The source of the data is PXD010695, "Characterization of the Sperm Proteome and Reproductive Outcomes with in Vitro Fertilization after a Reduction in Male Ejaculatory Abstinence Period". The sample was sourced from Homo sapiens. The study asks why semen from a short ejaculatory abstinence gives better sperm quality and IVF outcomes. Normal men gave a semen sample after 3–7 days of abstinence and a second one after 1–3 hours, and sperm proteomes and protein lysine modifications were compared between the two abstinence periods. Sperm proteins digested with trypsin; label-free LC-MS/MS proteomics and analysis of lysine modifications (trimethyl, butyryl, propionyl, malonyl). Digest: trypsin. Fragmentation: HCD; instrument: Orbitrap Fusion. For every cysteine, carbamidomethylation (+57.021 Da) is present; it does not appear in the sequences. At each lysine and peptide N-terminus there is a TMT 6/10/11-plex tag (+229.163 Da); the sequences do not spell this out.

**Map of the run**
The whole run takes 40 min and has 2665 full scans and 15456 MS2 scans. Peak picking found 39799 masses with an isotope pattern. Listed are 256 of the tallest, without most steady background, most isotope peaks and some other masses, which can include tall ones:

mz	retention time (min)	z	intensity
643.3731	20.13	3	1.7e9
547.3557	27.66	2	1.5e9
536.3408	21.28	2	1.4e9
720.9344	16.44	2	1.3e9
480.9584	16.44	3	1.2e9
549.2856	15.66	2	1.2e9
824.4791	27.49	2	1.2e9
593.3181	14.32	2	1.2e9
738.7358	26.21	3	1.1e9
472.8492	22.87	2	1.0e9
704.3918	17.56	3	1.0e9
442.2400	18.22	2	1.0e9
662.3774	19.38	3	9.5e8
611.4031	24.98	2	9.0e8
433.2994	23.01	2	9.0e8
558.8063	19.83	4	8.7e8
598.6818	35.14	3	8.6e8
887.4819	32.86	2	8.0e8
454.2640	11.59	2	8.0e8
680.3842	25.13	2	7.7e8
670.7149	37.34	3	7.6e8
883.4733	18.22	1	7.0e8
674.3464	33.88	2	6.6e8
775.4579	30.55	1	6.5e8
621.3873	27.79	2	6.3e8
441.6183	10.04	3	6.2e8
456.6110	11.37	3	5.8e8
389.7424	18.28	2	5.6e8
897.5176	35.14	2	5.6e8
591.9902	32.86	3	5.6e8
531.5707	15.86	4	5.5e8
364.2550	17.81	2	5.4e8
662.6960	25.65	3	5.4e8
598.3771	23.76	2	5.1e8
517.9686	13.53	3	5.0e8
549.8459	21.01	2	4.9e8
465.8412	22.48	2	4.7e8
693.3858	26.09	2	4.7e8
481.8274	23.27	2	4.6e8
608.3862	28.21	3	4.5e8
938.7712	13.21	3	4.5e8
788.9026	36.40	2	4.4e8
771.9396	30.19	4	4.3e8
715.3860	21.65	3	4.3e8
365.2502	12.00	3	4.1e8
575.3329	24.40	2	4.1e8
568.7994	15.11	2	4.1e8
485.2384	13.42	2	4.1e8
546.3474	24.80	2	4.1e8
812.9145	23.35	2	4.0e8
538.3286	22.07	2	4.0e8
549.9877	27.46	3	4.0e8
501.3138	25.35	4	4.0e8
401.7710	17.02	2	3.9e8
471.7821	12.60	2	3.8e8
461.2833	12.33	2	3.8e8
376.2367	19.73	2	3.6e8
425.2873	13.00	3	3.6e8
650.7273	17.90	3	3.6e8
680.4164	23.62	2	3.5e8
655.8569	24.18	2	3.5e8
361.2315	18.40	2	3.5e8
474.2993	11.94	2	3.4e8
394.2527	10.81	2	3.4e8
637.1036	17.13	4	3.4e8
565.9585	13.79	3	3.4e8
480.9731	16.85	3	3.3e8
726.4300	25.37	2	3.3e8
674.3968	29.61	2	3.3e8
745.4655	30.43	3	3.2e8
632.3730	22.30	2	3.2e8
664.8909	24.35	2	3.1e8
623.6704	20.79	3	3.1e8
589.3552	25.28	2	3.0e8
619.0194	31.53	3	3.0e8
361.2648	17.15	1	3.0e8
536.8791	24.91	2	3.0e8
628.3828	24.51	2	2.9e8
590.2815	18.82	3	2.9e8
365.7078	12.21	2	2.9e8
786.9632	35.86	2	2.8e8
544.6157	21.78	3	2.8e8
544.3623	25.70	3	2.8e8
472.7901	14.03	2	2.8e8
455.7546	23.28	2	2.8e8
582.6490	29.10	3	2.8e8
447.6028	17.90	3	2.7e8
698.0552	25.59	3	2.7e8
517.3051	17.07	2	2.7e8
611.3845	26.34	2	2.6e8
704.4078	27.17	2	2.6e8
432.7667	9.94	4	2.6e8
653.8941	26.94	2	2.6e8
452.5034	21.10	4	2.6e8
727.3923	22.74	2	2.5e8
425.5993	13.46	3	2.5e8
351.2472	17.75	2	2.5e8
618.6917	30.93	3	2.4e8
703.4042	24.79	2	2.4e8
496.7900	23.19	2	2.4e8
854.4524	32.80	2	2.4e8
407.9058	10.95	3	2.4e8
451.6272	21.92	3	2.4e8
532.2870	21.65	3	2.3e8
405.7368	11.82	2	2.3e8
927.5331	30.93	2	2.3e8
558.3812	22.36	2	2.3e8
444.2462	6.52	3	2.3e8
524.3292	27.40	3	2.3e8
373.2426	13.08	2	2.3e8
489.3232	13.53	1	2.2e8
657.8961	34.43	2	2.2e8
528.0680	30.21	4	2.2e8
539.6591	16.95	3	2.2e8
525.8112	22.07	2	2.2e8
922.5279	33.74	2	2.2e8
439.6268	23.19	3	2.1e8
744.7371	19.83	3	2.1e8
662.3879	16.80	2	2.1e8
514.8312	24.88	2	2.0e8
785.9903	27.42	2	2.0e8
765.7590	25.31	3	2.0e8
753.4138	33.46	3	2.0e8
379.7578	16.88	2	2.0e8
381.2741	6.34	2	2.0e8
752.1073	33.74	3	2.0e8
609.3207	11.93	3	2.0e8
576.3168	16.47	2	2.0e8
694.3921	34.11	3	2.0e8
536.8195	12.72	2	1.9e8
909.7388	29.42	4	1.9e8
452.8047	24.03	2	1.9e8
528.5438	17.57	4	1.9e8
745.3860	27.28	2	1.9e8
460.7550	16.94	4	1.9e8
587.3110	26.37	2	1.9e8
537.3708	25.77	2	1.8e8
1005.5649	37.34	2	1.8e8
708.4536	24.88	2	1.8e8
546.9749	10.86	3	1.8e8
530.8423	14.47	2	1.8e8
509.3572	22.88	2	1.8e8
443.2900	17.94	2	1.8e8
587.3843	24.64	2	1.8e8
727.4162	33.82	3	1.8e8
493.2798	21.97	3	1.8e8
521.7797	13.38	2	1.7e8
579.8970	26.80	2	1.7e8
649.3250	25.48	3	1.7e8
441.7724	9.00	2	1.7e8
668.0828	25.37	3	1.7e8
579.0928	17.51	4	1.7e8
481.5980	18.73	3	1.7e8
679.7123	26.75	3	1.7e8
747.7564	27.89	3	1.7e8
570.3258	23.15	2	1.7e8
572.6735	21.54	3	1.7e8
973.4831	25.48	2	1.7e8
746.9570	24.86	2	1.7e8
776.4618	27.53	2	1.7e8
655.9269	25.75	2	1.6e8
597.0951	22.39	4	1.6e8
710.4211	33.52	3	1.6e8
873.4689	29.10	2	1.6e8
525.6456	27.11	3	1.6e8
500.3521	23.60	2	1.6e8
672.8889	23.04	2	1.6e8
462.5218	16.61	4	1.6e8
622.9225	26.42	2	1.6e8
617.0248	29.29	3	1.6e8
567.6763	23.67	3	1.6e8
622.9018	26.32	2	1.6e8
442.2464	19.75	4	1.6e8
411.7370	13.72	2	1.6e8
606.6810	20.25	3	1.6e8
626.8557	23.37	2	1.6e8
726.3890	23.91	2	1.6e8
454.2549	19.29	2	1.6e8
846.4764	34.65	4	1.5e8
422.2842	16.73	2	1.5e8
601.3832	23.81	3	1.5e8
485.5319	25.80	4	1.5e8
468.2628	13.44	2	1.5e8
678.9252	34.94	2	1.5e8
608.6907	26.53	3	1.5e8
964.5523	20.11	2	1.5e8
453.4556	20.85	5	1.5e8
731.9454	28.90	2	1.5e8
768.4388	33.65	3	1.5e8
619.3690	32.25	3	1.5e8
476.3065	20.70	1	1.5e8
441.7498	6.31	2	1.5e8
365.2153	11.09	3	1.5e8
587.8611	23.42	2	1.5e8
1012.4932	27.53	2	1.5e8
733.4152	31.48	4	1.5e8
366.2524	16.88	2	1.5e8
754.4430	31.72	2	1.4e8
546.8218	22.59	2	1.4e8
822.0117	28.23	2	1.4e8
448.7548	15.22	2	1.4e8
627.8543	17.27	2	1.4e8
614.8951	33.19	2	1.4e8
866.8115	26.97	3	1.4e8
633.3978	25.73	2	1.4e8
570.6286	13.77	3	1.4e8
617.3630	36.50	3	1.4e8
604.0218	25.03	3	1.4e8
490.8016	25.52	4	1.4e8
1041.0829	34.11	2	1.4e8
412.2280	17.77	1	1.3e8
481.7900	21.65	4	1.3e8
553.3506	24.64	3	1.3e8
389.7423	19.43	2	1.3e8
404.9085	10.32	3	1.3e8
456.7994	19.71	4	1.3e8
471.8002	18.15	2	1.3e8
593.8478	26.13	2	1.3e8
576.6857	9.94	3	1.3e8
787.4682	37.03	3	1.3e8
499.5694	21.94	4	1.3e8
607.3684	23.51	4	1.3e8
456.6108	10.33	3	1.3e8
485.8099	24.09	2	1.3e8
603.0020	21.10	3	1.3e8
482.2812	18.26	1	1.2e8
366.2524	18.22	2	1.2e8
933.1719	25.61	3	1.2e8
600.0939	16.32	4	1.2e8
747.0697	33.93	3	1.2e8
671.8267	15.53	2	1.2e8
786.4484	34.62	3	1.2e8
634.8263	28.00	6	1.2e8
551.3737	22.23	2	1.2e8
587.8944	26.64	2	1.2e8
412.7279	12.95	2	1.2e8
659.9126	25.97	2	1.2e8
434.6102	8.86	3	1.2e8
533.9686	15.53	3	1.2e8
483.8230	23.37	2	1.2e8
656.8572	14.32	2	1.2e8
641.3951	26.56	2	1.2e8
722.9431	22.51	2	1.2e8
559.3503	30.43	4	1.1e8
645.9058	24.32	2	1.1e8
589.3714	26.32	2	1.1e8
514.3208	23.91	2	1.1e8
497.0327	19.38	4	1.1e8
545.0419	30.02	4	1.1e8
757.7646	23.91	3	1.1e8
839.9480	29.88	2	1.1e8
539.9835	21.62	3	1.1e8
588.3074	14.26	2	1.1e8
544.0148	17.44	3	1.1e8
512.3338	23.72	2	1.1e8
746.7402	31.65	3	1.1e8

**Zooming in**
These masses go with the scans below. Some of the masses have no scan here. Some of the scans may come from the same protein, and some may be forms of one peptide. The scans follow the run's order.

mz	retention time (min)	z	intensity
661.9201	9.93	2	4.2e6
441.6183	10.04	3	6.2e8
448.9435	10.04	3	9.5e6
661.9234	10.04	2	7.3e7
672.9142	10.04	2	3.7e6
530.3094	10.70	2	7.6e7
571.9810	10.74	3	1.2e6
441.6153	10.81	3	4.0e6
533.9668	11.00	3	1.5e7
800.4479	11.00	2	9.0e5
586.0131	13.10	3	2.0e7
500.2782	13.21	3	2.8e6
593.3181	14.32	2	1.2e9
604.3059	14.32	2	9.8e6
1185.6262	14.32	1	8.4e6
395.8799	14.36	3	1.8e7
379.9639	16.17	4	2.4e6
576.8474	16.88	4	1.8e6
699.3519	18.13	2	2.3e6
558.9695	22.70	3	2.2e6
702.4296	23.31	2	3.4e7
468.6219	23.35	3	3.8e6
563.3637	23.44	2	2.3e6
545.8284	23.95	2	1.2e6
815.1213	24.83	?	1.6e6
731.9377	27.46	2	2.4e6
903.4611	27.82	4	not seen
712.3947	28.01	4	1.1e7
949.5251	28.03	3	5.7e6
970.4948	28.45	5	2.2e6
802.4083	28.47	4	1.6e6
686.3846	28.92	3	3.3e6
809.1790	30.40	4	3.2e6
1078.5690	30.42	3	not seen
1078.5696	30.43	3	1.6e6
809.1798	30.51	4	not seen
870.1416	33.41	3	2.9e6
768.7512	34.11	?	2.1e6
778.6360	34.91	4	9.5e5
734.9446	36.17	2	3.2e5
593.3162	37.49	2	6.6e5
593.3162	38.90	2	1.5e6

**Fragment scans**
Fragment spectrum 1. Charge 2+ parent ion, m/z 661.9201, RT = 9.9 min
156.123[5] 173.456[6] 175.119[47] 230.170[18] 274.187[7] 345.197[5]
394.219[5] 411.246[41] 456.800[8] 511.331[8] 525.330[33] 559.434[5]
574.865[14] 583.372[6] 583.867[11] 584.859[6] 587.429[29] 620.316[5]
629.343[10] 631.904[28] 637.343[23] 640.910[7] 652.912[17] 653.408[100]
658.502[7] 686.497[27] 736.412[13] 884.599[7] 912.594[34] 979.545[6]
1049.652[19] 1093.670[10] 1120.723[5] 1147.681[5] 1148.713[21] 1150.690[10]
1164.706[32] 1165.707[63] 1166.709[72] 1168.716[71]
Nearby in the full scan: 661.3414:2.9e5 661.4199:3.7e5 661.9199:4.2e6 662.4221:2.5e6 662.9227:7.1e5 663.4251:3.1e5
Fragment assignments:
mz,ion
175.119,y1+ +R
274.187,y2+ +V
411.246,y3+ +H
637.343,y5+ +PE
736.412,y6+ +V
587.429,b1+ +K
686.497,b2+ +V
912.594,b4+ +PE
456.800,b4++
1049.652,b5+ +H
525.330,b5++
1148.713,b6+ +V
574.865,b6++
394.219,y3-NH3+
620.316,y5-NH3+
559.434,a1+
658.502,a2+
884.599,a4+
1120.723,a6+
652.912,precursor-H2O++
653.408,precursor-NH3++
230.170,whole tag
Top candidate: KVPEHVR
Certainty: firm
From: A-kinase anchor protein 3 (AKAP3, O75969)

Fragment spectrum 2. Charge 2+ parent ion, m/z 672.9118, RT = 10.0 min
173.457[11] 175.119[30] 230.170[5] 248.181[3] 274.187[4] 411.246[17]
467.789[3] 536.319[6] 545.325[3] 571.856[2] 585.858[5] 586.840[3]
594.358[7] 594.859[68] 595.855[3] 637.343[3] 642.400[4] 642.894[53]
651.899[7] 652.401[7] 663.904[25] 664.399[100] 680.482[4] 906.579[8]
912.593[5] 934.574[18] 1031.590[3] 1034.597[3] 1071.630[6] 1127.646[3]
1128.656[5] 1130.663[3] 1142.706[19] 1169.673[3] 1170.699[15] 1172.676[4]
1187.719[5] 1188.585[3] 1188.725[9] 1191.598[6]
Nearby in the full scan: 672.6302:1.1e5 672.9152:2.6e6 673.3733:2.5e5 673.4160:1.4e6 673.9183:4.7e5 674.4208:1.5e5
Against scan 1, this peptide measures about 21.98 Da heavier. The peaks in common include that scan's y1+, y2+ and y3+. Moved by the same mass, divided by the ion's charge: scan 1's b4+ to 934.574, b4++ to 467.789, b5+ to 1071.630, b5++ to 536.319, b6+ to 1170.699.
Fragment assignments:
mz,ion
175.119,y1+ +R
274.187,y2+ +V
411.246,y3+ +H
934.574,b4+
467.789,b4++
1071.630,b5+ +H
536.319,b5++
1170.699,b6+ +V
585.858,b6++
906.579,a4+
1142.706,a6+
663.904,precursor-H2O++
664.399,precursor-NH3++
230.170,whole tag
Top candidate: KVPEHVR plus a sodium ion in place of a proton (+21.982 Da), site not determined
Certainty: fair
Other candidates: FEKAHVR - speculative
More than one peptide fits the precursor and some of the fragments.
From: A-kinase anchor protein 3 (AKAP3, O75969), if the peptide is right

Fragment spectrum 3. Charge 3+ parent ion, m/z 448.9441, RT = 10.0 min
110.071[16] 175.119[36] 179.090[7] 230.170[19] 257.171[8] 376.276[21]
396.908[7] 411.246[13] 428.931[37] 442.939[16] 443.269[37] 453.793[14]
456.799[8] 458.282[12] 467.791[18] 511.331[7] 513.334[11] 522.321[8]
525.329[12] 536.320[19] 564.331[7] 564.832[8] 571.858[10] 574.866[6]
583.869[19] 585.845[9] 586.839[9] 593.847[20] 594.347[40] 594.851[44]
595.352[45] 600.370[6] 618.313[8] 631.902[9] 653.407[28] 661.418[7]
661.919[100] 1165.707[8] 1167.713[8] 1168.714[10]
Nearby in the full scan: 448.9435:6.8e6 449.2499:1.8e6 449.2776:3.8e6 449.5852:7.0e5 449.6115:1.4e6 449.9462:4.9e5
Fragment assignments:
mz,ion
175.119,y1+ +R
411.246,y3+ +HV
467.791,b4++
536.320,b5++ +H
442.939,precursor-H2O+++
443.269,precursor-NH3+++
110.071,imm(H)
230.170,whole tag
Top candidate: KVPEHVR with a sodium ion in place of a proton (+21.982 Da); the site is not settled
Certainty: speculative
From: A-kinase anchor protein 3 (AKAP3, O75969), if the peptide is right

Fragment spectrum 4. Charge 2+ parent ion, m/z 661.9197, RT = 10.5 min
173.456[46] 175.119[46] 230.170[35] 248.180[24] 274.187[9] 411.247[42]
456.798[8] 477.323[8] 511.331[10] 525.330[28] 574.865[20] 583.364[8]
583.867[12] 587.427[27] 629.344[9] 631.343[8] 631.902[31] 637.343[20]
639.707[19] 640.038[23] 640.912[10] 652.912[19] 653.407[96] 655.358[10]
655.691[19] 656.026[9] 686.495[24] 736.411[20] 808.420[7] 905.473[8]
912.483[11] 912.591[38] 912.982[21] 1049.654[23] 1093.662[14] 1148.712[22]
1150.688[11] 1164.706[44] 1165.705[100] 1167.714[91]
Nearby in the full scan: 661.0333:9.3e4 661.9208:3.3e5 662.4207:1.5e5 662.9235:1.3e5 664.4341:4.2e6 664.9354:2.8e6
The same precursor as scan 1. The peaks in common include scan 1's b5++, b6+, b6++, y1+, y2+, y3+, y5+ and y6+.
Fragment assignments:
mz,ion
175.119,y1+ +R
274.187,y2+ +V
411.247,y3+ +H
637.343,y5+ +PE
736.411,y6+ +V
587.427,b1+ +K
686.495,b2+ +V
912.591,b4+ +PE
456.798,b4++
1049.654,b5+ +H
525.330,b5++
1148.712,b6+ +V
574.865,b6++
652.912,precursor-H2O++
653.407,precursor-NH3++
230.170,whole tag
Top candidate: KVPEHVR
Certainty: firm
From: A-kinase anchor protein 3 (AKAP3, O75969)

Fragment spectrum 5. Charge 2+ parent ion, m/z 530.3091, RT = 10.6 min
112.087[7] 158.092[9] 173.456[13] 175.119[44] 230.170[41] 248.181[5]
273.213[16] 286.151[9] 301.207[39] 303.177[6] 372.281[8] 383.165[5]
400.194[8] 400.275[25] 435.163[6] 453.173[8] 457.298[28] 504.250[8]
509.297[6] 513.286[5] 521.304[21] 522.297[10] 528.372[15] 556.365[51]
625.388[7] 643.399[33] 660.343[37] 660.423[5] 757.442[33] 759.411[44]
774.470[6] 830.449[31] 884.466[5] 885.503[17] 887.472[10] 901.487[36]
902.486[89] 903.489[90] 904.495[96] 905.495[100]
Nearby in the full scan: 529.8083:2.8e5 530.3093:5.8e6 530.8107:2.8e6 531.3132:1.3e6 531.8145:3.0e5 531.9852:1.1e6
Fragment assignments:
mz,ion
175.119,y1+ +R
303.177,y2+ +Q
504.250,y4+ +SN
660.343,y6+ +GV
759.411,y7+ +V
301.207,b1+ +A
400.275,b2+ +V
457.298,b3+ +G
556.365,b4+ +V
643.399,b5+ +S
757.442,b6+ +N
885.503,b7+ +Q
158.092,y1-NH3+
286.151,y2-NH3+
400.194,y3-NH3+
625.388,b5-H2O+
273.213,a1+
372.281,a2+
528.372,a4+
521.304,precursor-H2O++
112.087,imm(R-NH3)
230.170,whole tag
Top candidate: AVGVSNQR
Certainty: firm
From: Glycerol kinase 2 (GK2, Q14410)

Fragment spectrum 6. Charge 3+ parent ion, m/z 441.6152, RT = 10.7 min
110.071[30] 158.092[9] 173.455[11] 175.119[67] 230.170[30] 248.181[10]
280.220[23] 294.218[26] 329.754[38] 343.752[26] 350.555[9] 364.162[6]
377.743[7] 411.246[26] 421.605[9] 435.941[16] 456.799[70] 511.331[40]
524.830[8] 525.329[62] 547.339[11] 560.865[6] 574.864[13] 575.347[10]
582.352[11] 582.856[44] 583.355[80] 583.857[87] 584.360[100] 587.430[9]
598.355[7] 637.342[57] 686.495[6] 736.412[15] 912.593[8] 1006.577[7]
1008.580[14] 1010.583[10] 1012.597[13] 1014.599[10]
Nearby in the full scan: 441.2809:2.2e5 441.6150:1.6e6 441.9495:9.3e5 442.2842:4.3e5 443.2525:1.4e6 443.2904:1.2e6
The same neutral mass as scan 4, at another charge and at about the same time. Recurring here: scan 4's b4+, b4++, b5++, b6++, y1+, y3+, y5+ and y6+.
Fragment assignments:
mz,ion
175.119,y1+ +R
411.246,y3+ +HV
637.342,y5+ +PE
736.412,y6+ +V
587.430,b1+ +K
294.218,b1++
686.495,b2+ +V
343.752,b2++
912.593,b4+ +PE
456.799,b4++
525.329,b5++ +H
574.864,b6++ +V
158.092,y1-NH3+
435.941,precursor-NH3+++
364.162,internal-PEH
110.071,imm(H)
230.170,whole tag
Top candidate: KVPEHVR
Certainty: firm
From: A-kinase anchor protein 3 (AKAP3, O75969)

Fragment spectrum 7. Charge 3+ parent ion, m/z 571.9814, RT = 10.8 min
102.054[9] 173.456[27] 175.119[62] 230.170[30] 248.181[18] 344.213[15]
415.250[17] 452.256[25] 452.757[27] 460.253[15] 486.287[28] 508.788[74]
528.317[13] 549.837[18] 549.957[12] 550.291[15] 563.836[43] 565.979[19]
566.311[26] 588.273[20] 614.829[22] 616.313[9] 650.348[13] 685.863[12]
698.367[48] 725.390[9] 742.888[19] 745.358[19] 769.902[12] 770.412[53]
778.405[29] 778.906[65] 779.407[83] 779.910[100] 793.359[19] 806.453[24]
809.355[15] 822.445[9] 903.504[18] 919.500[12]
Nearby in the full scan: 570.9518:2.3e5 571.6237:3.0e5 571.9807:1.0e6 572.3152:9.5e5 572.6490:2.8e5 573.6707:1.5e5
Fragment assignments:
mz,ion
175.119,y1+ +R
588.273,y6+
508.788,y8++ +KA
614.829,y10++ +PD
650.348,y11++ +A
685.863,y12++ +A
344.213,b1+ +N
415.250,b2+ +A
486.287,b3+ +A
698.367,b5+ +PD
528.317,b6++ +K
563.836,b7++ +A
770.412,b12++
565.979,precursor-H2O+++
230.170,whole tag
566.311,precursor-H2O+++ iso1
Top candidate: NAAPDKAPGSGDR
Certainty: firm
From: A-kinase anchor protein 3 (AKAP3, O75969)

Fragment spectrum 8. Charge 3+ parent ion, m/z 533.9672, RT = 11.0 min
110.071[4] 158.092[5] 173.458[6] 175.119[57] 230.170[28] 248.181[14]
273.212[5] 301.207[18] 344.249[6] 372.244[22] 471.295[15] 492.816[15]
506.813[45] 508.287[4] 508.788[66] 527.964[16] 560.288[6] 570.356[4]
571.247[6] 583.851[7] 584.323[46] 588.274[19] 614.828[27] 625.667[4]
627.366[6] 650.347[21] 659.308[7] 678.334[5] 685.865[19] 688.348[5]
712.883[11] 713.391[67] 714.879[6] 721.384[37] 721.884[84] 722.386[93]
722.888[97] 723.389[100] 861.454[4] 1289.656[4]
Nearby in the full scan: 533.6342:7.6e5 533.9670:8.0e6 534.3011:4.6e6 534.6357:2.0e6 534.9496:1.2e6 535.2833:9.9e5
Relative to scan 7, the neutral mass is about 114.04 Da lighter. Recurring here: that scan's y1+, y6+, y8++, y10++ and y11++. Moved by the same mass, divided by the ion's charge: that scan's b2+ to 301.207 (b1+ here), b3+ to 372.244 (b2+ here), b5+ to 584.323 (b4+ here), b6++ to 471.295 (b5++ here), b7++ to 506.813 (b6++ here).
Fragment assignments:
mz,ion
175.119,y1+ +R
588.274,y6+
659.308,y7+ +A
508.788,y8++ +K
614.828,y10++ +PD
650.347,y11++ +A
301.207,b1+ +A
372.244,b2+ +A
584.323,b4+ +PD
471.295,b5++ +K
506.813,b6++ +A
583.851,b8++ +PG
627.366,b9++ +S
713.391,b11++ +GD
158.092,y1-NH3+
571.247,y6-NH3+
273.212,a1+
344.249,a2+
527.964,precursor-H2O+++
230.170,whole tag
Top candidate: AAPDKAPGSGDR
Certainty: firm
From: A-kinase anchor protein 3 (AKAP3, O75969)

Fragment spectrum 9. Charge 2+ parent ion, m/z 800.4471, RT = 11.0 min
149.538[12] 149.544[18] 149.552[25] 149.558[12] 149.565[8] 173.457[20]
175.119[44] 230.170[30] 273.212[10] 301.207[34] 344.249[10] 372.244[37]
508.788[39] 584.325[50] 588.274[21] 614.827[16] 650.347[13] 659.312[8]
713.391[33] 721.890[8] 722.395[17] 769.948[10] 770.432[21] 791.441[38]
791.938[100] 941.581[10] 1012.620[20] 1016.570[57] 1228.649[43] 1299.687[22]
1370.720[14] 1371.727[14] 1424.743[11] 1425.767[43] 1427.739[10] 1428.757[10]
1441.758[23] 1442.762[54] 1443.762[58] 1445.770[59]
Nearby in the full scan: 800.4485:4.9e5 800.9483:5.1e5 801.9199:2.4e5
The same neutral mass as scan 8, in a different charge state and at about the same time. The peaks in common include scan 8's b4+, b11++, y1+, y6+, y7+, y8++, y10++ and y11++.
Fragment assignments:
mz,ion
175.119,y1+ +R
588.274,y6+
659.312,y7+ +A
1016.570,y8+ +K
508.788,y8++
1228.649,y10+ +PD
614.827,y10++
1299.687,y11+ +A
650.347,y11++
301.207,b1+ +A
372.244,b2+ +A
584.325,b4+ +PD
941.581,b5+ +K
1012.620,b6+ +A
1425.767,b11+
713.391,b11++
273.212,a1+
344.249,a2+
791.441,precursor-H2O++
791.938,precursor-NH3++
230.170,whole tag
Top candidate: AAPDKAPGSGDR
Certainty: firm
From: A-kinase anchor protein 3 (AKAP3, O75969)

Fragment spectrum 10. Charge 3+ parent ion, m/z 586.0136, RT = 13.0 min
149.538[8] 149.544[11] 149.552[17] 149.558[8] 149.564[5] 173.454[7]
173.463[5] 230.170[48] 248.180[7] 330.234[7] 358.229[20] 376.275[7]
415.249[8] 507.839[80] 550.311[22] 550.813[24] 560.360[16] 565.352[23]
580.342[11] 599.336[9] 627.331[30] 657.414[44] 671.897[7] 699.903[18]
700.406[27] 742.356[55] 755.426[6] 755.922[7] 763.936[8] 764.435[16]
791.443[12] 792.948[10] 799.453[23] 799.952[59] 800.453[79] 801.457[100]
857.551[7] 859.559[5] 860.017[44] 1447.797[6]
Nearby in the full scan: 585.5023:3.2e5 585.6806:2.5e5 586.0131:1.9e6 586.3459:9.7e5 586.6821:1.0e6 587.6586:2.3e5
Fragment assignments:
mz,ion
376.275,y1+ +K
560.360,y3+ +PS
657.414,y4+ +P
507.839,y5++ +K
565.352,y6++ +D
699.903,y9++ +GPD
358.229,b1+ +Q
415.249,b2+ +G
627.331,b4+ +PD
742.356,b5+ +D
550.311,b6++ +K
330.234,a1+
599.336,a4+
580.342,precursor-NH3+++
230.170,whole tag
550.813,b6++ iso1
700.406,y9++ iso1
Top candidate: QGPDDKPPSK
Certainty: firm
From: A-kinase anchor protein 3 (AKAP3, O75969)

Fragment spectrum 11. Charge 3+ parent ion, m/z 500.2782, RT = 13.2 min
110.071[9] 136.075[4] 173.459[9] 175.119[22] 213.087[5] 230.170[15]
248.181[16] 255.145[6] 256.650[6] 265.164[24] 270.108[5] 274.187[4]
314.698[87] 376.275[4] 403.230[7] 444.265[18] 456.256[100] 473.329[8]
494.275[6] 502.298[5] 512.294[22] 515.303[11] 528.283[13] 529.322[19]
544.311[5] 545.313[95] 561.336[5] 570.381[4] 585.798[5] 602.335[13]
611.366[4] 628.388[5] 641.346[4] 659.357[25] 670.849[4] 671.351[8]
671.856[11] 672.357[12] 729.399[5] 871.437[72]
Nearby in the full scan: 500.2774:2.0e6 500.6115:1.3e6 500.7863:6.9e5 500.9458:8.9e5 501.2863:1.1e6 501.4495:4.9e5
Fragment assignments:
mz,ion
175.119,y1+ +R
529.322,y4+ +PTR
265.164,y4++
628.388,y5+ +V
314.698,y5++
528.283,y10++
585.798,y11++ +D
444.265,b2+ +VD
515.303,b3+ +A
602.335,b4+ +S
659.357,b5+ +G
871.437,b7+ +PD
512.294,y4-NH3+
256.650,y4-NH3++
611.366,y5-NH3+
641.346,b5-H2O+
494.275,precursor-H2O+++
213.087,internal-PD
270.108,internal-GPD
230.170,whole tag
Top candidate: VDASGPDVPTRR
Certainty: firm
From: Glypican-2 (GPC2, Q8N158)

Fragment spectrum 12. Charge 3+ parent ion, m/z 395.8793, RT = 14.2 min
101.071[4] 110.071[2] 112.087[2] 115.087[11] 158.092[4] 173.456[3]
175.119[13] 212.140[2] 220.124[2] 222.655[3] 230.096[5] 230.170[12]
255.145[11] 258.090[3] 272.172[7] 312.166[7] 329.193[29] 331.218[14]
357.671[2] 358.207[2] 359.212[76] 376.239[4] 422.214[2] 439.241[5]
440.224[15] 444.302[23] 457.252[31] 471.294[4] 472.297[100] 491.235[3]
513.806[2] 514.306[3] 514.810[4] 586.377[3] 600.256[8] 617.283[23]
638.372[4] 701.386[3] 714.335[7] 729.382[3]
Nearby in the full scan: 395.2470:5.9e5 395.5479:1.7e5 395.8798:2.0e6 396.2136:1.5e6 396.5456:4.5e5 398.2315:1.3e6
Fragment assignments:
mz,ion
175.119,y1+ +R
272.172,y2+ +P
329.193,y3+ +G
457.252,y4+ +Q
617.283,y5+ +C
714.335,y6+ +P
357.671,y6++
359.212,b1+ +E
472.297,b2+ +I
729.382,b4+ +PC
158.092,y1-NH3+
255.145,y2-NH3+
312.166,y3-NH3+
439.241,y4-H2O+
440.224,y4-NH3+
600.256,y5-NH3+
331.218,a1+
444.302,a2+
701.386,a4+
230.096,internal-PC-CO
258.090,internal-PC
101.071,imm(Q)
112.087,imm(R-NH3)
230.170,whole tag
Top candidate: EIPCQGPR
Certainty: firm
From: A-kinase anchor protein 3 (AKAP3, O75969)

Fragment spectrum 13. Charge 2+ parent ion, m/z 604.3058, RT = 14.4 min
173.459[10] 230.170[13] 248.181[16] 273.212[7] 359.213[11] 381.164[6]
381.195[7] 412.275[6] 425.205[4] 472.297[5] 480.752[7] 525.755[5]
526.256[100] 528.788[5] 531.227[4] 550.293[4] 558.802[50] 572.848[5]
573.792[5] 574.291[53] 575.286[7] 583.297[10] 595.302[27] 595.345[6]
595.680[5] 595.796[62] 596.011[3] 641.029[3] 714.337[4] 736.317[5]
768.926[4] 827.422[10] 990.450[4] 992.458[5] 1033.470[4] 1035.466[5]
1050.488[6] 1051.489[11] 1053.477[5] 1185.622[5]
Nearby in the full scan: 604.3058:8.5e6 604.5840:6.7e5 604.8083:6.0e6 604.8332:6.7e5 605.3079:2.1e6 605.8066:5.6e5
Fragment assignments: nothing assigned
Top candidate: not identified

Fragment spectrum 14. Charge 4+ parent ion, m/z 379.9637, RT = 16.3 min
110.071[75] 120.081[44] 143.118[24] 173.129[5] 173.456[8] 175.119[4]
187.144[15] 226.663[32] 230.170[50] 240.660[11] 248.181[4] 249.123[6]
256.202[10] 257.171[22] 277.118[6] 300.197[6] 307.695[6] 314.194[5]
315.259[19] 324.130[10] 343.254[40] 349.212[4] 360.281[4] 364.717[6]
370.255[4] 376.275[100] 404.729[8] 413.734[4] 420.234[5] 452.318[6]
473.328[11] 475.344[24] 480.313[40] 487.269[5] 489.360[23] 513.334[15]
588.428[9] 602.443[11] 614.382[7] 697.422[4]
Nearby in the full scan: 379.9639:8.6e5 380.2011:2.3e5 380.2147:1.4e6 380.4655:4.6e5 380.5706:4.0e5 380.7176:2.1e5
Fragment assignments:
mz,ion
376.275,y1+ +K
513.334,y2+ +H
257.171,y2++
614.382,y3+ +T
307.695,y3++
343.254,b1+ +L
480.313,b2+ +H
240.660,b2++
314.194,b3++ +F
697.422,y4-CH4SO+
315.259,a1+
452.318,a2+
249.123,internal-FE-CO
277.118,internal-FE
110.071,imm(H)
120.081,imm(F)
230.170,whole tag
Top candidate: LHFEM[Oxidation]THK
Certainty: firm
From: A-kinase anchor protein 3 (AKAP3, O75969)

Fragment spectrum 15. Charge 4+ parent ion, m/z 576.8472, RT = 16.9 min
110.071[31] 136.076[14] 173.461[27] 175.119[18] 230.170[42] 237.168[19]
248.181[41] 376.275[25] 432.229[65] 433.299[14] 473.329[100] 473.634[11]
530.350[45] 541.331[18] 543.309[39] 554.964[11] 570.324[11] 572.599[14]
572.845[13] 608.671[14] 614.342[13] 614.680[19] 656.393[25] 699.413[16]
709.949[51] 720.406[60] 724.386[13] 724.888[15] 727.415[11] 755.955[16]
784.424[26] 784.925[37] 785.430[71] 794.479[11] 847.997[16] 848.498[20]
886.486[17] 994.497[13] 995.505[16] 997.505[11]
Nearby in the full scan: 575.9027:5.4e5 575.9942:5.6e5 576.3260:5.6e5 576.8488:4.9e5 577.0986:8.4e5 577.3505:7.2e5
Fragment assignments:
mz,ion
376.275,y1+ +K
473.329,y2+ +P
237.168,y2++
794.479,y5+ +PSH
709.949,y9++
473.634,y9+++
543.309,b3+ +QGQ
656.393,b4+ +L
785.430,b5+ +E
886.486,b6+ +T
699.413,b9++ +PGK
755.955,b10++ +L
847.997,b12++ +PS
110.071,imm(H)
230.170,whole tag
848.498,b12++ iso1
Top candidate: QGQLETPGKLPSHPK
Certainty: firm
From: F-box/WD repeat-containing protein 10 (FBXW10, Q5XX13)

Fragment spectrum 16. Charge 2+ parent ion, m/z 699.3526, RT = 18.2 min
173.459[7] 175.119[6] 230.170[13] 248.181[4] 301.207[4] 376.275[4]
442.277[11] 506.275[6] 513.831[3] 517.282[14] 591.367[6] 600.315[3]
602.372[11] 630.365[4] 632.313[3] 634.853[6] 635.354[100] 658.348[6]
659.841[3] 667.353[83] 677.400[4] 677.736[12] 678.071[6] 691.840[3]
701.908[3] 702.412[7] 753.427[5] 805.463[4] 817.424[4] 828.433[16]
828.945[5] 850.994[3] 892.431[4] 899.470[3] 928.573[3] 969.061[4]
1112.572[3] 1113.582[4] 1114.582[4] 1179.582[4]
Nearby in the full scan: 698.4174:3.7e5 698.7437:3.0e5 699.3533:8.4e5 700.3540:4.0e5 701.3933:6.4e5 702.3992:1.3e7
Fragment assignments:
mz,ion
175.119,y1+ +R
506.275,y4+ +AM[Oxidation]L
301.207,b1+ +A
517.282,b3+ +TD
630.365,b4+ +I
892.431,b6+ +M[Oxidation]D
442.277,y4-CH4SO+
817.424,y7-CH4SO+
828.433,b6-CH4SO+
899.470,b7-CH4SO+
602.372,a4+
667.353,precursor-CH4SO++
230.170,whole tag
Top candidate: ATDIM[Oxidation]DAM[Oxidation]LR
Certainty: good
From: A-kinase anchor protein 3 (AKAP3, O75969)

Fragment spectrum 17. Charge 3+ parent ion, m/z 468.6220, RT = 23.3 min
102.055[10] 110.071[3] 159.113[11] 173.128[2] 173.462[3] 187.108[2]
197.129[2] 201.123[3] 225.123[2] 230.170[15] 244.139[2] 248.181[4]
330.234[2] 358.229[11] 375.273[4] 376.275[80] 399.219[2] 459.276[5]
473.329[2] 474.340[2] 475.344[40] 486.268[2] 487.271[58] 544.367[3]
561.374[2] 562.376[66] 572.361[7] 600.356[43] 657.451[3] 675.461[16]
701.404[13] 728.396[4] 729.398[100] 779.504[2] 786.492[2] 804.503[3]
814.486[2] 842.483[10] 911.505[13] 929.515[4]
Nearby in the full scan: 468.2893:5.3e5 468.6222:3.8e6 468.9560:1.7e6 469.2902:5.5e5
Fragment assignments:
mz,ion
376.275,y1+ +K
475.344,y2+ +V
562.376,y3+ +S
675.461,y4+ +L
804.503,y5+ +E
358.229,b1+ +Q
487.271,b2+ +E
600.356,b3+ +L
729.398,b4+ +E
842.483,b5+ +L
929.515,b6+ +S
544.367,y3-H2O+
657.451,y4-H2O+
786.492,y5-H2O+
911.505,b6-H2O+
330.234,a1+
459.276,a2+
572.361,a3+
701.404,a4+
814.486,a5+
159.113,internal-SV-CO
173.128,internal-LS-CO
187.108,internal-SV
201.123,internal-LS
102.055,imm(E)
230.170,whole tag
Top candidate: QELELSVK
Certainty: firm
From: UTP--glucose-1-phosphate uridylyltransferase (UGP2, Q16851)

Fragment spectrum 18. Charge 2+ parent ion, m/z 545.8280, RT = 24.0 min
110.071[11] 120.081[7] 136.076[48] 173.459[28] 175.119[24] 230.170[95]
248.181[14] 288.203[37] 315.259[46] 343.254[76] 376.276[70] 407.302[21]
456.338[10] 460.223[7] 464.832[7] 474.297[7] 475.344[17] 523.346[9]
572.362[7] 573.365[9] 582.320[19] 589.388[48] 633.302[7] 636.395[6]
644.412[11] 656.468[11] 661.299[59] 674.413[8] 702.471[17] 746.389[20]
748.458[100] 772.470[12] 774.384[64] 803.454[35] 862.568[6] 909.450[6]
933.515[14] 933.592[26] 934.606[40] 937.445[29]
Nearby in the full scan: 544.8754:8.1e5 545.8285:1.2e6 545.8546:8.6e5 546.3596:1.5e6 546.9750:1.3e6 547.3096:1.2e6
Fragment assignments:
mz,ion
175.119,y1+ +R
288.203,y2+ +I
343.254,b1+ +L
474.297,b2+ +M
573.365,b3+ +V
674.413,b4+ +T
803.454,b5+ +E
315.259,a1+
230.170,whole tag
Top candidate: LMVTEIR
Certainty: firm
From: WD repeat and FYVE domain-containing protein 3 (WDFY3, Q8IZQ1)

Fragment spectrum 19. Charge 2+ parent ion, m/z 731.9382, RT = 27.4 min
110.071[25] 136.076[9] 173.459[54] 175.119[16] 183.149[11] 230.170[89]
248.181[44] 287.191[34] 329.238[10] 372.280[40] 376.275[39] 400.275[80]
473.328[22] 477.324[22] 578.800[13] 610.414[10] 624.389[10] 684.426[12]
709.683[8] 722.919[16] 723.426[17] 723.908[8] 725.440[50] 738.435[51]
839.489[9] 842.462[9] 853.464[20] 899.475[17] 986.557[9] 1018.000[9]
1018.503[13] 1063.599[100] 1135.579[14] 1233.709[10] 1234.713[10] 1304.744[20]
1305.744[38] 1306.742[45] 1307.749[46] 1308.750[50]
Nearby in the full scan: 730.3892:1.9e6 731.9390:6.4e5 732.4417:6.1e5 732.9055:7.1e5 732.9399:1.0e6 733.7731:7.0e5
Fragment assignments:
mz,ion
376.275,y1+ +K
477.324,y2+ +T
624.389,y3+ +F
738.435,y4+ +N
853.464,y5+ +D
1063.599,y7+ +PI
287.191,b1+ +G
400.275,b2+ +L
610.414,b4+ +PI
725.440,b5+ +D
839.489,b6+ +N
986.557,b7+ +F
372.280,a2+
723.426,precursor-NH3++
230.170,whole tag
Top candidate: GLPIDNFTK
Certainty: firm
From: F-box/WD repeat-containing protein 10 (FBXW10, Q5XX13)

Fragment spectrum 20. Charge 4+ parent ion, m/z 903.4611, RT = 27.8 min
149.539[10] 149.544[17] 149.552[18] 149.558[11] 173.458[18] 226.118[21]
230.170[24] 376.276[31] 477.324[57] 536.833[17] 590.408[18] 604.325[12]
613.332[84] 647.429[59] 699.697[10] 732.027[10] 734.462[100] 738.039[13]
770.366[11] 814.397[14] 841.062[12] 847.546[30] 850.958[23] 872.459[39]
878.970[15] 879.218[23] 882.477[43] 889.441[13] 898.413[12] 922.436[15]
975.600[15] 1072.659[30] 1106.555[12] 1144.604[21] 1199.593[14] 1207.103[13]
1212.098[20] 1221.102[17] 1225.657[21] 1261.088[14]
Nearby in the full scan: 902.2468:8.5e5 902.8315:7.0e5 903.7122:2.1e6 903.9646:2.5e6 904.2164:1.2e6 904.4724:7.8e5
Fragment assignments:
mz,ion
376.276,y1+ +K
477.324,y2+ +T
590.408,y3+ +L
647.429,y4+ +G
734.462,y5+ +S
847.546,y6+ +L
975.600,y8+ +GA
1072.659,y9+ +P
536.833,y9++
1144.604,y19++
732.027,b16+++
770.366,b17+++ +D
1225.657,b9-H3PO4+
613.332,b9-H3PO4++
1221.102,b19-H3PO4++
1261.088,b19-H2O++
878.970,precursor-H3PO4++++
226.118,internal-PGA
230.170,whole tag
879.218,precursor-H3PO4++++ iso1
Top candidate: LCERPLASS[Phospho]PPRLYEDDETPGALSGLTK
Certainty: fair
Other candidates: LCERPLAS[Phospho]SPPRLYEDDETPGALSGLTK - speculative
The peaks do not settle the modification site.
From: A-kinase anchor protein 3 (AKAP3, O75969)

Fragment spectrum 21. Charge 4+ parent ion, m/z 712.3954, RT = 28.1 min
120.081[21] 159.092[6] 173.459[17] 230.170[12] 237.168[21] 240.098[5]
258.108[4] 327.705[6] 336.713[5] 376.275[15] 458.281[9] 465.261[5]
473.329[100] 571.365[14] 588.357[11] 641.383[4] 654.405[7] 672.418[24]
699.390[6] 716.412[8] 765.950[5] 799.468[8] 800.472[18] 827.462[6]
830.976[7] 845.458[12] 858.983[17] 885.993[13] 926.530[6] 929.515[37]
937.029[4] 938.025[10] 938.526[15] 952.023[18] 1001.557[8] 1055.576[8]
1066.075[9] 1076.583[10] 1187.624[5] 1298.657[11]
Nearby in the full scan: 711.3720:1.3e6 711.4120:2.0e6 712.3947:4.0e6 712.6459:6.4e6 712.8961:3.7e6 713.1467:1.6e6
Fragment assignments:
mz,ion
376.275,y1+ +K
473.329,y2+ +P
237.168,y2++
588.357,y3+ +D
716.412,y4+ +Q
845.458,y5+ +E
1187.624,y8+ +GWV
885.993,y11++ +PKE
458.281,b2+ +VE
571.365,b3+ +L
672.418,b4+ +T
800.472,b5+ +Q
929.515,b6+ +E
1076.583,b7+ +F
765.950,b9++ +PK
858.983,b11++ +EG
952.023,b12++ +W
1001.557,b13++ +V
1066.075,b14++ +E
699.390,y4-NH3+
1298.657,y9-H2O+
654.405,b4-H2O+
240.098,internal-QE-H2O
258.108,internal-QE
641.383,internal-PKEG
827.462,internal-PKEGW
926.530,internal-PKEGWV
120.081,imm(F)
159.092,imm(W)
230.170,whole tag
Top candidate: VELTQEFPKEGWVEQDPK
Certainty: firm
From: Glycerol kinase 2 (GK2, Q14410)

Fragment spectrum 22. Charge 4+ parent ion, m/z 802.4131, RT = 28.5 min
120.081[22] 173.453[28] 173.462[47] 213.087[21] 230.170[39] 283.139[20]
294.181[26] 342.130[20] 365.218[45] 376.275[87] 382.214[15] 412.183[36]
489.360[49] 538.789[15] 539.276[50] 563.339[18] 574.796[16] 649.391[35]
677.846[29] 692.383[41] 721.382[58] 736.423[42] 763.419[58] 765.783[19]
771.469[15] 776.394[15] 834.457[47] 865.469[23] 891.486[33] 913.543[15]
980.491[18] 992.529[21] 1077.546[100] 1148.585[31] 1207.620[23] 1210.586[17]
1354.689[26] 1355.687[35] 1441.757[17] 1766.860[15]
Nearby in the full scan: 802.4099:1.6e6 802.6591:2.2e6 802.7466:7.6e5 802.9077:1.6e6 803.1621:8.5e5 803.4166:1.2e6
Fragment assignments:
mz,ion
376.275,y1+ +K
489.360,y2+ +L
649.391,y3+ +C
736.423,y4+ +S
865.469,y5+ +E
980.491,y6+ +D
1077.546,y7+ +P
539.276,y7++
1148.585,y8+ +A
574.796,y8++
1441.757,y11+ +PPV
721.382,y11++
563.339,b3+ +SFV
692.383,b4+ +E
763.419,b5+ +A
834.457,b6+ +A
891.486,b7+ +G
992.529,b8+ +T
1207.620,b10+ +TN
1354.689,b11+ +F
213.087,internal-PD
283.139,internal-PAN
294.181,internal-PPV
342.130,internal-PDE
365.218,internal-PPVA
412.183,internal-PANE
120.081,imm(F)
230.170,whole tag
1355.687,b11+ iso1
Top candidate: SFVEAAGTTNFPANEPPVAPDESCLK
Certainty: good
From: A-kinase anchor protein 3 (AKAP3, O75969)

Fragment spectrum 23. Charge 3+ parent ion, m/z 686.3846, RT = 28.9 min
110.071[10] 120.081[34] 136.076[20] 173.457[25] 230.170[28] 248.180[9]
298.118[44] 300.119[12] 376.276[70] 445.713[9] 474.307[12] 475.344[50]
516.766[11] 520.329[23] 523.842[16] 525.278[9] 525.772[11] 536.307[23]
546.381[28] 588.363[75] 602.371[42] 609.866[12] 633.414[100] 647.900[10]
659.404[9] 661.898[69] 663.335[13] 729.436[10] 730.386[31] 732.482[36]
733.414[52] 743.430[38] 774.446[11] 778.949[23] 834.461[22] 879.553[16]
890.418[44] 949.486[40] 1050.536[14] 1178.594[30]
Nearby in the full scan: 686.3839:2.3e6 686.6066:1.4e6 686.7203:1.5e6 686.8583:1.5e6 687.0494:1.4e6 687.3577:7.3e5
Fragment assignments:
mz,ion
376.276,y1+ +K
475.344,y2+ +V
546.381,y3+ +A
633.414,y4+ +S
732.482,y5+ +V
879.553,y6+ +F
602.371,b4+
733.414,b5+ +M
834.461,b6+ +T
949.486,b7+ +D
1050.536,b8+ +T
1178.594,b9+ +Q
120.081,imm(F)
230.170,whole tag
Top candidate: TGTLMTDTQFVSAVK
Certainty: firm
From: A-kinase anchor protein 3 (AKAP3, O75969)

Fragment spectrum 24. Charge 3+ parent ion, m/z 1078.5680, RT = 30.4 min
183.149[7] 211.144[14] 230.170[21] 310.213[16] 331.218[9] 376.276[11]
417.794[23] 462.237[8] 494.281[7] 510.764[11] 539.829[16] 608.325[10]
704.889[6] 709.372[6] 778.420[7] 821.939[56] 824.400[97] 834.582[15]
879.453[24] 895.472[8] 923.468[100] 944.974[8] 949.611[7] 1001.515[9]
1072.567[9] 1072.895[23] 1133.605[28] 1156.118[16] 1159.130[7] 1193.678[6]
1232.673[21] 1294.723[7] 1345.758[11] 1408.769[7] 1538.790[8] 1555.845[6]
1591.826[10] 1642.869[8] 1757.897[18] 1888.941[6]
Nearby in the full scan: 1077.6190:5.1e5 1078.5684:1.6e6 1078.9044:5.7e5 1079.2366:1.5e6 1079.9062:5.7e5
Fragment assignments:
mz,ion
376.276,y1+ +K
834.582,y3+ +TK
417.794,y3++
949.611,y4+ +D
539.829,y5++ +E
1193.678,y6+ +D
1294.723,y7+ +T
1408.769,y8+ +N
704.889,y8++
1555.845,y9+ +F
778.420,y9++
1642.869,y10+ +S
821.939,y10++
1757.897,y11+ +N[Deamidated]
879.453,y11++
1888.941,y12+ +M
944.974,y12++
1001.515,y13++ +L
1156.118,y16++ +PLV
331.218,b1+ +T
494.281,b2+ +Y
608.325,b3+ +N
709.372,b4+ +T
824.400,b5+ +D
923.468,b6+ +V
1133.605,b8+ +PL
1232.673,b9+ +V
1345.758,b10+ +L
1591.826,b12+ +MN[Deamidated]
895.472,a6+
1072.567,precursor-H2O+++
1072.895,precursor-NH3+++
183.149,internal-PL-CO
211.144,internal-PL
310.213,internal-VPL
230.170,whole tag
Top candidate: TYNTDVPLVLMN[Deamidated]SFNTDEDTKK
Certainty: firm
From: UTP--glucose-1-phosphate uridylyltransferase (UGP2, Q16851)

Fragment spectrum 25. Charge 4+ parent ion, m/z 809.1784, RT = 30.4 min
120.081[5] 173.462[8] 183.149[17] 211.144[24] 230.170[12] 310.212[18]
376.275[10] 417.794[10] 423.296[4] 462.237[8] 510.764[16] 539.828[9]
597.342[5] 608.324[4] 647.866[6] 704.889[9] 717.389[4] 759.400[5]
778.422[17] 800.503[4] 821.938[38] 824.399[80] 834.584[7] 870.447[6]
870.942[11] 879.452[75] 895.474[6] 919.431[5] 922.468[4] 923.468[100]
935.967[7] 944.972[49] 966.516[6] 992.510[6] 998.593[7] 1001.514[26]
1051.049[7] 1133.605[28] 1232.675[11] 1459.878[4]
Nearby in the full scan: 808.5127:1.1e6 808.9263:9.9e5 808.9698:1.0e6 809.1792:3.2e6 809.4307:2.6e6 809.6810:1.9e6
The same neutral mass as scan 24, at another charge and at about the same time. Recurring here: scan 24's y3++, y5++, y8++, y9++, y10++, y11++, y12++ and y13++.
Fragment assignments:
mz,ion
376.275,y1+ +K
834.584,y3+ +TK
417.794,y3++
539.828,y5++ +ED
597.342,y6++ +D
647.866,y7++ +T
704.889,y8++ +N
778.422,y9++ +F
821.938,y10++ +S
879.452,y11++ +N[Deamidated]
944.972,y12++ +M
1001.514,y13++ +L
1051.049,y14++ +V
608.324,b3+ +TYN
824.399,b5+ +TD
923.468,b6+ +V
1133.605,b8+ +PL
1232.675,b9+ +V
870.447,y11-H2O++
870.942,y11-NH3++
935.967,y12-H2O++
992.510,y13-H2O++
895.474,a6+
183.149,internal-PL-CO
211.144,internal-PL
310.212,internal-VPL
423.296,internal-PLVL
120.081,imm(F)
230.170,whole tag
Top candidate: TYNTDVPLVLMN[Deamidated]SFNTDEDTKK
Certainty: firm
From: UTP--glucose-1-phosphate uridylyltransferase (UGP2, Q16851)

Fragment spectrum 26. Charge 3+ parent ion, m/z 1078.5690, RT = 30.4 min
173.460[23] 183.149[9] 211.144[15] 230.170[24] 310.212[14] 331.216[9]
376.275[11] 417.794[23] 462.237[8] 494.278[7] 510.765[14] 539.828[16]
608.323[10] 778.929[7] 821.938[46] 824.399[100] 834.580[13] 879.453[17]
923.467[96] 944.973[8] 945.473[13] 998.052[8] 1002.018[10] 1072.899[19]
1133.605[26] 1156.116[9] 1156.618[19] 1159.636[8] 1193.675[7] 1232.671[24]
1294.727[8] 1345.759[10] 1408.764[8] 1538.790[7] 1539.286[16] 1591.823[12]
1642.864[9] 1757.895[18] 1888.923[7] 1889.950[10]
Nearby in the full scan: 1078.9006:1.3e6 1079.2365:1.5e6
The same neutral mass as scan 25, in a different charge state and at about the same time. Recurring here: scan 25's b9+, y1+, y3+, y3++, y5++, y10++, y11++ and y12++.
Fragment assignments:
mz,ion
376.275,y1+ +K
834.580,y3+ +TK
417.794,y3++
539.828,y5++ +ED
1193.675,y6+ +D
1294.727,y7+ +T
1408.764,y8+ +N
1642.864,y10+ +SF
821.938,y10++
1757.895,y11+ +N[Deamidated]
879.453,y11++
1888.923,y12+ +M
944.973,y12++
1156.116,y16++
331.216,b1+ +T
494.278,b2+ +Y
608.323,b3+ +N
824.399,b5+ +TD
923.467,b6+ +V
1133.605,b8+ +PL
1232.671,b9+ +V
1345.759,b10+ +L
1591.823,b12+ +MN[Deamidated]
1072.899,precursor-NH3+++
183.149,internal-PL-CO
211.144,internal-PL
310.212,internal-VPL
230.170,whole tag
945.473,y12++ iso1
1156.618,y16++ iso1
Top candidate: TYNTDVPLVLMN[Deamidated]SFNTDEDTKK
Certainty: firm
From: UTP--glucose-1-phosphate uridylyltransferase (UGP2, Q16851)

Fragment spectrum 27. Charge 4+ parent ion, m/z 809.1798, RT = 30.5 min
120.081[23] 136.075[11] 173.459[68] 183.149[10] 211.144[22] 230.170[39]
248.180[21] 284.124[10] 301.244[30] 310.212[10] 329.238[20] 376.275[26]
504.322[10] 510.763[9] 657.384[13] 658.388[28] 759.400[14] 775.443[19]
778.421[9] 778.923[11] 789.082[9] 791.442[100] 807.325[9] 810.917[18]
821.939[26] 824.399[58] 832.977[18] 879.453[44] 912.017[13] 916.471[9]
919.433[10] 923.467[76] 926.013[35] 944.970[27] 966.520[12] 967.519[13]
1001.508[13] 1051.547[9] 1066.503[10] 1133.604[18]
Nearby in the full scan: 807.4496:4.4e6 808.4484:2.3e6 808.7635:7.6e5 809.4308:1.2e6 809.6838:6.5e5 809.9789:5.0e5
Same neutral mass as scan 26, in a different charge state and at about the same time. The peaks in common include that scan's b5+, b6+, b8+, y1+, y10++, y11++ and y12++.
Fragment assignments:
mz,ion
376.275,y1+ +K
778.421,y9++
821.939,y10++ +S
879.453,y11++ +N[Deamidated]
944.970,y12++ +M
1001.508,y13++ +L
824.399,b5+
923.467,b6+ +V
1133.604,b8+ +PL
310.212,internal-VPL
120.081,imm(F)
136.075,imm(Y)
230.170,whole tag
778.923,y9++ iso1
Top candidate: TYNTDVPLVLMN[Deamidated]SFNTDEDTKK
Certainty: good
From: UTP--glucose-1-phosphate uridylyltransferase (UGP2, Q16851)

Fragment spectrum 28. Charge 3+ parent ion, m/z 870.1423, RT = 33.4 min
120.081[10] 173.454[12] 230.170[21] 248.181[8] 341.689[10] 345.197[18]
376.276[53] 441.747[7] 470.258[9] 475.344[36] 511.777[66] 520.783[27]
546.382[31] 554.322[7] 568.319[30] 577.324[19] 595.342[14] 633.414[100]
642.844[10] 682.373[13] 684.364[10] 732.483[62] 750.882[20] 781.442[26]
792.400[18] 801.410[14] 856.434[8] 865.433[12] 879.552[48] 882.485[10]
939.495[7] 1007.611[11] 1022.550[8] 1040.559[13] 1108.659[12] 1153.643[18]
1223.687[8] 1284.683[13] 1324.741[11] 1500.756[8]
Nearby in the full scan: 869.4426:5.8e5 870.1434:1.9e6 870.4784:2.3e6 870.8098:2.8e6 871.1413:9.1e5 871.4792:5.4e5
Relative to scan 23, the neutral mass is about 551.27 Da heavier. The peaks in common include that scan's y1+, y2+, y3+, y4+, y5+ and y6+. Moved by the same mass: scan 23's b4+ to 1153.643 (b9+ here), b5+ to 1284.683 (b10+ here), b7+ to 1500.756 (b12+ here).
Fragment assignments:
mz,ion
376.276,y1+ +K
475.344,y2+ +V
546.382,y3+ +A
633.414,y4+ +S
732.483,y5+ +V
879.552,y6+ +F
1007.611,y7+ +Q
1108.659,y8+ +T
1223.687,y9+ +D
1324.741,y10+ +T
345.197,b1+ +N[Deamidated]
595.342,b3+ +LH
682.373,b4+ +S
341.689,b4++
781.442,b5+ +V
882.485,b6+ +T
441.747,b6++
470.258,b7++ +G
1040.559,b8+ +T
520.783,b8++
1153.643,b9+ +L
577.324,b9++
1284.683,b10+ +M
642.844,b10++
1500.756,b12+ +TD
750.882,b12++
801.410,b13++ +T
865.433,b14++ +Q
1022.550,b8-H2O+
511.777,b8-H2O++
568.319,b9-H2O++
684.364,b11-H2O++
792.400,b13-H2O++
856.434,b14-H2O++
120.081,imm(F)
230.170,whole tag
Top candidate: N[Deamidated]LHSVTGTLMTDTQFVSAVK
Certainty: firm
From: A-kinase anchor protein 3 (AKAP3, O75969)

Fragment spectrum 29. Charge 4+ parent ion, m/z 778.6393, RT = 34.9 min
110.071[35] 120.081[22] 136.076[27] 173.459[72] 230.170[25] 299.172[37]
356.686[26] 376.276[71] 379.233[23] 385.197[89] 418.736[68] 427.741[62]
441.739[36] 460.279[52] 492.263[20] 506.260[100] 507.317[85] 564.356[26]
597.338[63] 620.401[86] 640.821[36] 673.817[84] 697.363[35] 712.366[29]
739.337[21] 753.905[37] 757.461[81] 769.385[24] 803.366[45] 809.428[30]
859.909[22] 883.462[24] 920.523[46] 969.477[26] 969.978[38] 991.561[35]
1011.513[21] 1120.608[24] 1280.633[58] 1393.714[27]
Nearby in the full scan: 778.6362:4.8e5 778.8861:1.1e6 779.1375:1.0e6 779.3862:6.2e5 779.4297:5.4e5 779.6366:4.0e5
Fragment assignments:
mz,ion
376.276,y1+ +K
507.317,y2+ +M
620.401,y3+ +L
757.461,y4+ +H
379.233,y4++
920.523,y5+ +Y
991.561,y6+ +A
1120.608,y7+ +E
1280.633,y8+ +C
640.821,y8++
1393.714,y9+ +I
697.363,y9++
753.905,y10++ +L
883.462,y12++ +MQ
969.477,y14++ +GD
460.279,b2+ +MV
597.338,b3+ +H
299.172,b3++
712.366,b4+ +N[Deamidated]
356.686,b4++
769.385,b5+ +G
385.197,b5++
441.739,b6++ +I
1011.513,b7+ +E
506.260,b7++
673.817,b10++ +YGD
739.337,b11++ +M
803.366,b12++ +Q
859.909,b13++ +L
809.428,y11-NH3++
110.071,imm(H)
136.076,imm(Y)
230.170,whole tag
969.978,y14++ iso1
Top candidate: MVHN[Deamidated]GIEYGDMQLICEAYHLMK
Certainty: firm
From: 6-phosphogluconate dehydrogenase, decarboxylating (PGD, P52209)

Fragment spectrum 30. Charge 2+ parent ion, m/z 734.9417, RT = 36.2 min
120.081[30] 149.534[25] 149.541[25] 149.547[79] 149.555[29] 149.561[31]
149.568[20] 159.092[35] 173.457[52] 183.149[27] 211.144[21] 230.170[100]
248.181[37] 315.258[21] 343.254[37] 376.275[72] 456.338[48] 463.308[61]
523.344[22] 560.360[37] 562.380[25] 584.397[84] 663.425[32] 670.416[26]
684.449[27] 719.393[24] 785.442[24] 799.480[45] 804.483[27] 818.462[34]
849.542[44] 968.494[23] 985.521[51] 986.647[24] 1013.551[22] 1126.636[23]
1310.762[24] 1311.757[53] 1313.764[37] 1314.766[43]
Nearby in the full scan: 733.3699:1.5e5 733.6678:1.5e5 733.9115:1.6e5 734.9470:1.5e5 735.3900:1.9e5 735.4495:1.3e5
Fragment assignments:
mz,ion
376.275,y1+ +K
523.344,y2+ +F
670.416,y3+ +F
785.442,y4+ +D
1013.551,y6+ +LD
1126.636,y7+ +L
343.254,b1+ +L
456.338,b2+ +L
684.449,b4+ +LD
799.480,b5+ +D
315.258,a1+
120.081,imm(F)
230.170,whole tag
Top candidate: LLLDDFFK
Certainty: firm
From: 6-phosphogluconate dehydrogenase, decarboxylating (PGD, P52209)

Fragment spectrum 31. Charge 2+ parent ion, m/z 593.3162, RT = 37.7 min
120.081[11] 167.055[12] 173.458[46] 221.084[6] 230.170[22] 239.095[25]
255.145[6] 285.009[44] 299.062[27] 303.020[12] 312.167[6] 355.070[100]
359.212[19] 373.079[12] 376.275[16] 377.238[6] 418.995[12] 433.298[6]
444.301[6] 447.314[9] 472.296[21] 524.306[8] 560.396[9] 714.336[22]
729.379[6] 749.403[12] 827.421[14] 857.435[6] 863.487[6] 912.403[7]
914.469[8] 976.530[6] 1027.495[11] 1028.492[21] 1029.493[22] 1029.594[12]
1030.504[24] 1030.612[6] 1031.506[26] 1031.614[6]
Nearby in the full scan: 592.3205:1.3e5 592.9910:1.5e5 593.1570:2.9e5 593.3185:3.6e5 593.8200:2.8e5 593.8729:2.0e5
Same neutral mass as scan 12, at another charge, but 23 min later. Shared peaks include scan 12's b1+, b2+, b4+ and y6+.
Fragment assignments:
mz,ion
714.336,y6+
827.421,y7+ +I
359.212,b1+ +E
472.296,b2+ +I
729.379,b4+ +PC
857.435,b5+ +Q
914.469,b6+ +G
255.145,y2-NH3+
312.167,y3-NH3+
444.301,a2+
230.170,whole tag
Top candidate: EIPCQGPR
Certainty: firm
From: A-kinase anchor protein 3 (AKAP3, O75969)

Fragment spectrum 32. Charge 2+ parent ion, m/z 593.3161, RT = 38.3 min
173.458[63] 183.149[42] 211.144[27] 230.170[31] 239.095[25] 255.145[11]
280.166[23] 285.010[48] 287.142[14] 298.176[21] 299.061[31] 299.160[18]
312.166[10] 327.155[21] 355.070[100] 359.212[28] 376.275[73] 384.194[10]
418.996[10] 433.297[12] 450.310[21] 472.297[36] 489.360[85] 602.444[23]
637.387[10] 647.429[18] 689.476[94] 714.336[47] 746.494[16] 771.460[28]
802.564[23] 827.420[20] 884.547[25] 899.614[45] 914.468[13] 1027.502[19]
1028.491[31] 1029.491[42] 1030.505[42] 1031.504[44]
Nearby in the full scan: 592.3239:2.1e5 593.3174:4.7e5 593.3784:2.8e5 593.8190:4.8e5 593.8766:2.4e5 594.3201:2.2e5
Same precursor as scan 31. The peaks in common include scan 31's b1+, b2+, b6+, y6+ and y7+.
Fragment assignments:
mz,ion
714.336,y6+
827.420,y7+ +I
359.212,b1+ +E
472.297,b2+ +I
914.468,b6+
255.145,y2-NH3+
312.166,y3-NH3+
230.170,whole tag
Top candidate: EIPCQGPR
Certainty: good
From: A-kinase anchor protein 3 (AKAP3, O75969)

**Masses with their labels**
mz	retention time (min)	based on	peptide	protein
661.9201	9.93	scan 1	KVPEHVR	AKAP3
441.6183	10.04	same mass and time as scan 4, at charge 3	KVPEHVR	AKAP3
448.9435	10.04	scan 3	KVPEHVR, carrying a sodium ion in place of a proton (+21.982 Da) at an undetermined site (only a guess)	AKAP3, if the peptide is right
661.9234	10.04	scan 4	KVPEHVR	AKAP3
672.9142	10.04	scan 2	KVPEHVR with a sodium ion in place of a proton (+21.982 Da) (unlocalised) (uncertain)	AKAP3, if the peptide is right
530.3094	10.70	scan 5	AVGVSNQR	GK2
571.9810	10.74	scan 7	NAAPDKAPGSGDR	AKAP3
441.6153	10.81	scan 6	KVPEHVR	AKAP3
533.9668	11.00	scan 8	AAPDKAPGSGDR	AKAP3
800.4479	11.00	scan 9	AAPDKAPGSGDR	AKAP3
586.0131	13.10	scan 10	QGPDDKPPSK	AKAP3
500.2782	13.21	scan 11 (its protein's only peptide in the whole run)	VDASGPDVPTRR	GPC2 (rests on one peptide)
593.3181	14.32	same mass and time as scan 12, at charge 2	EIPCQGPR	AKAP3
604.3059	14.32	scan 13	unassigned	-
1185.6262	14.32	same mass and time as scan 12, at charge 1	EIPCQGPR	AKAP3
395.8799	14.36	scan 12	EIPCQGPR	AKAP3
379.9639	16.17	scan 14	LHFEM[Oxidation]THK	AKAP3
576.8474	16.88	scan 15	QGQLETPGKLPSHPK	FBXW10
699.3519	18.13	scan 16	ATDIM[Oxidation]DAM[Oxidation]LR	AKAP3
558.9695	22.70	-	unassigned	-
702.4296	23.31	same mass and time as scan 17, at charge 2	QELELSVK	UGP2
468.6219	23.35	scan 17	QELELSVK	UGP2
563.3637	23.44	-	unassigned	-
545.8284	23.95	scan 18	LMVTEIR	WDFY3
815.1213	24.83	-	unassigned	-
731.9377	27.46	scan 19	GLPIDNFTK	FBXW10
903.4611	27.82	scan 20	LCERPLASS[Phospho]PPRLYEDDETPGALSGLTK (site uncertain)	AKAP3
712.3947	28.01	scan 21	VELTQEFPKEGWVEQDPK	GK2
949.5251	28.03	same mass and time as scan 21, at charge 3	VELTQEFPKEGWVEQDPK	GK2
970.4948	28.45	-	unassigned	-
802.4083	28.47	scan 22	SFVEAAGTTNFPANEPPVAPDESCLK	AKAP3
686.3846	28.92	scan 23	TGTLMTDTQFVSAVK	AKAP3
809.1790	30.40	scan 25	TYNTDVPLVLMN[Deamidated]SFNTDEDTKK	UGP2
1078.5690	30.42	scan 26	TYNTDVPLVLMN[Deamidated]SFNTDEDTKK	UGP2
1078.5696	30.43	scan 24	TYNTDVPLVLMN[Deamidated]SFNTDEDTKK	UGP2
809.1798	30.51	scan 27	TYNTDVPLVLMN[Deamidated]SFNTDEDTKK	UGP2
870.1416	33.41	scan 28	N[Deamidated]LHSVTGTLMTDTQFVSAVK	AKAP3
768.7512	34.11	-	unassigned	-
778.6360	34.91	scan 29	MVHN[Deamidated]GIEYGDMQLICEAYHLMK	PGD
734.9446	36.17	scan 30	LLLDDFFK	PGD
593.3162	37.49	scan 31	EIPCQGPR	AKAP3
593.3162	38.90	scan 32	EIPCQGPR	AKAP3

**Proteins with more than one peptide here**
- Scans 1, 4, 6, 7, 8, 9, 10, 12, 14, 16, 20, 22, 23, 28, 31 and 32: 11 peptides of A-kinase anchor protein 3 (AKAP3, O75969). These scans cover residues 97-112, 189-201, 228-237, 340-359, 370-379, 389-395, 549-574 and 628-655 of its 853 residues. Scans 2 and 3 may belong here too.
- Scans 5 and 21: 2 peptides of Glycerol kinase 2 (GK2, Q14410). These scans cover residues 41-58 and 87-94 of its 553 residues.
- Scans 15 and 19: 2 peptides of F-box/WD repeat-containing protein 10 (FBXW10, Q5XX13). These scans cover residues 788-802 and 1029-1037 of its 1052 residues.
- Scans 17, 24, 25, 26 and 27: 2 peptides of UTP--glucose-1-phosphate uridylyltransferase (UGP2, Q16851). These scans cover residues 26-33 and 152-173 of its 508 residues.
- Scans 29 and 30: 2 peptides of 6-phosphogluconate dehydrogenase, decarboxylating (PGD, P52209). These scans cover residues 185-206 and 389-396 of its 483 residues.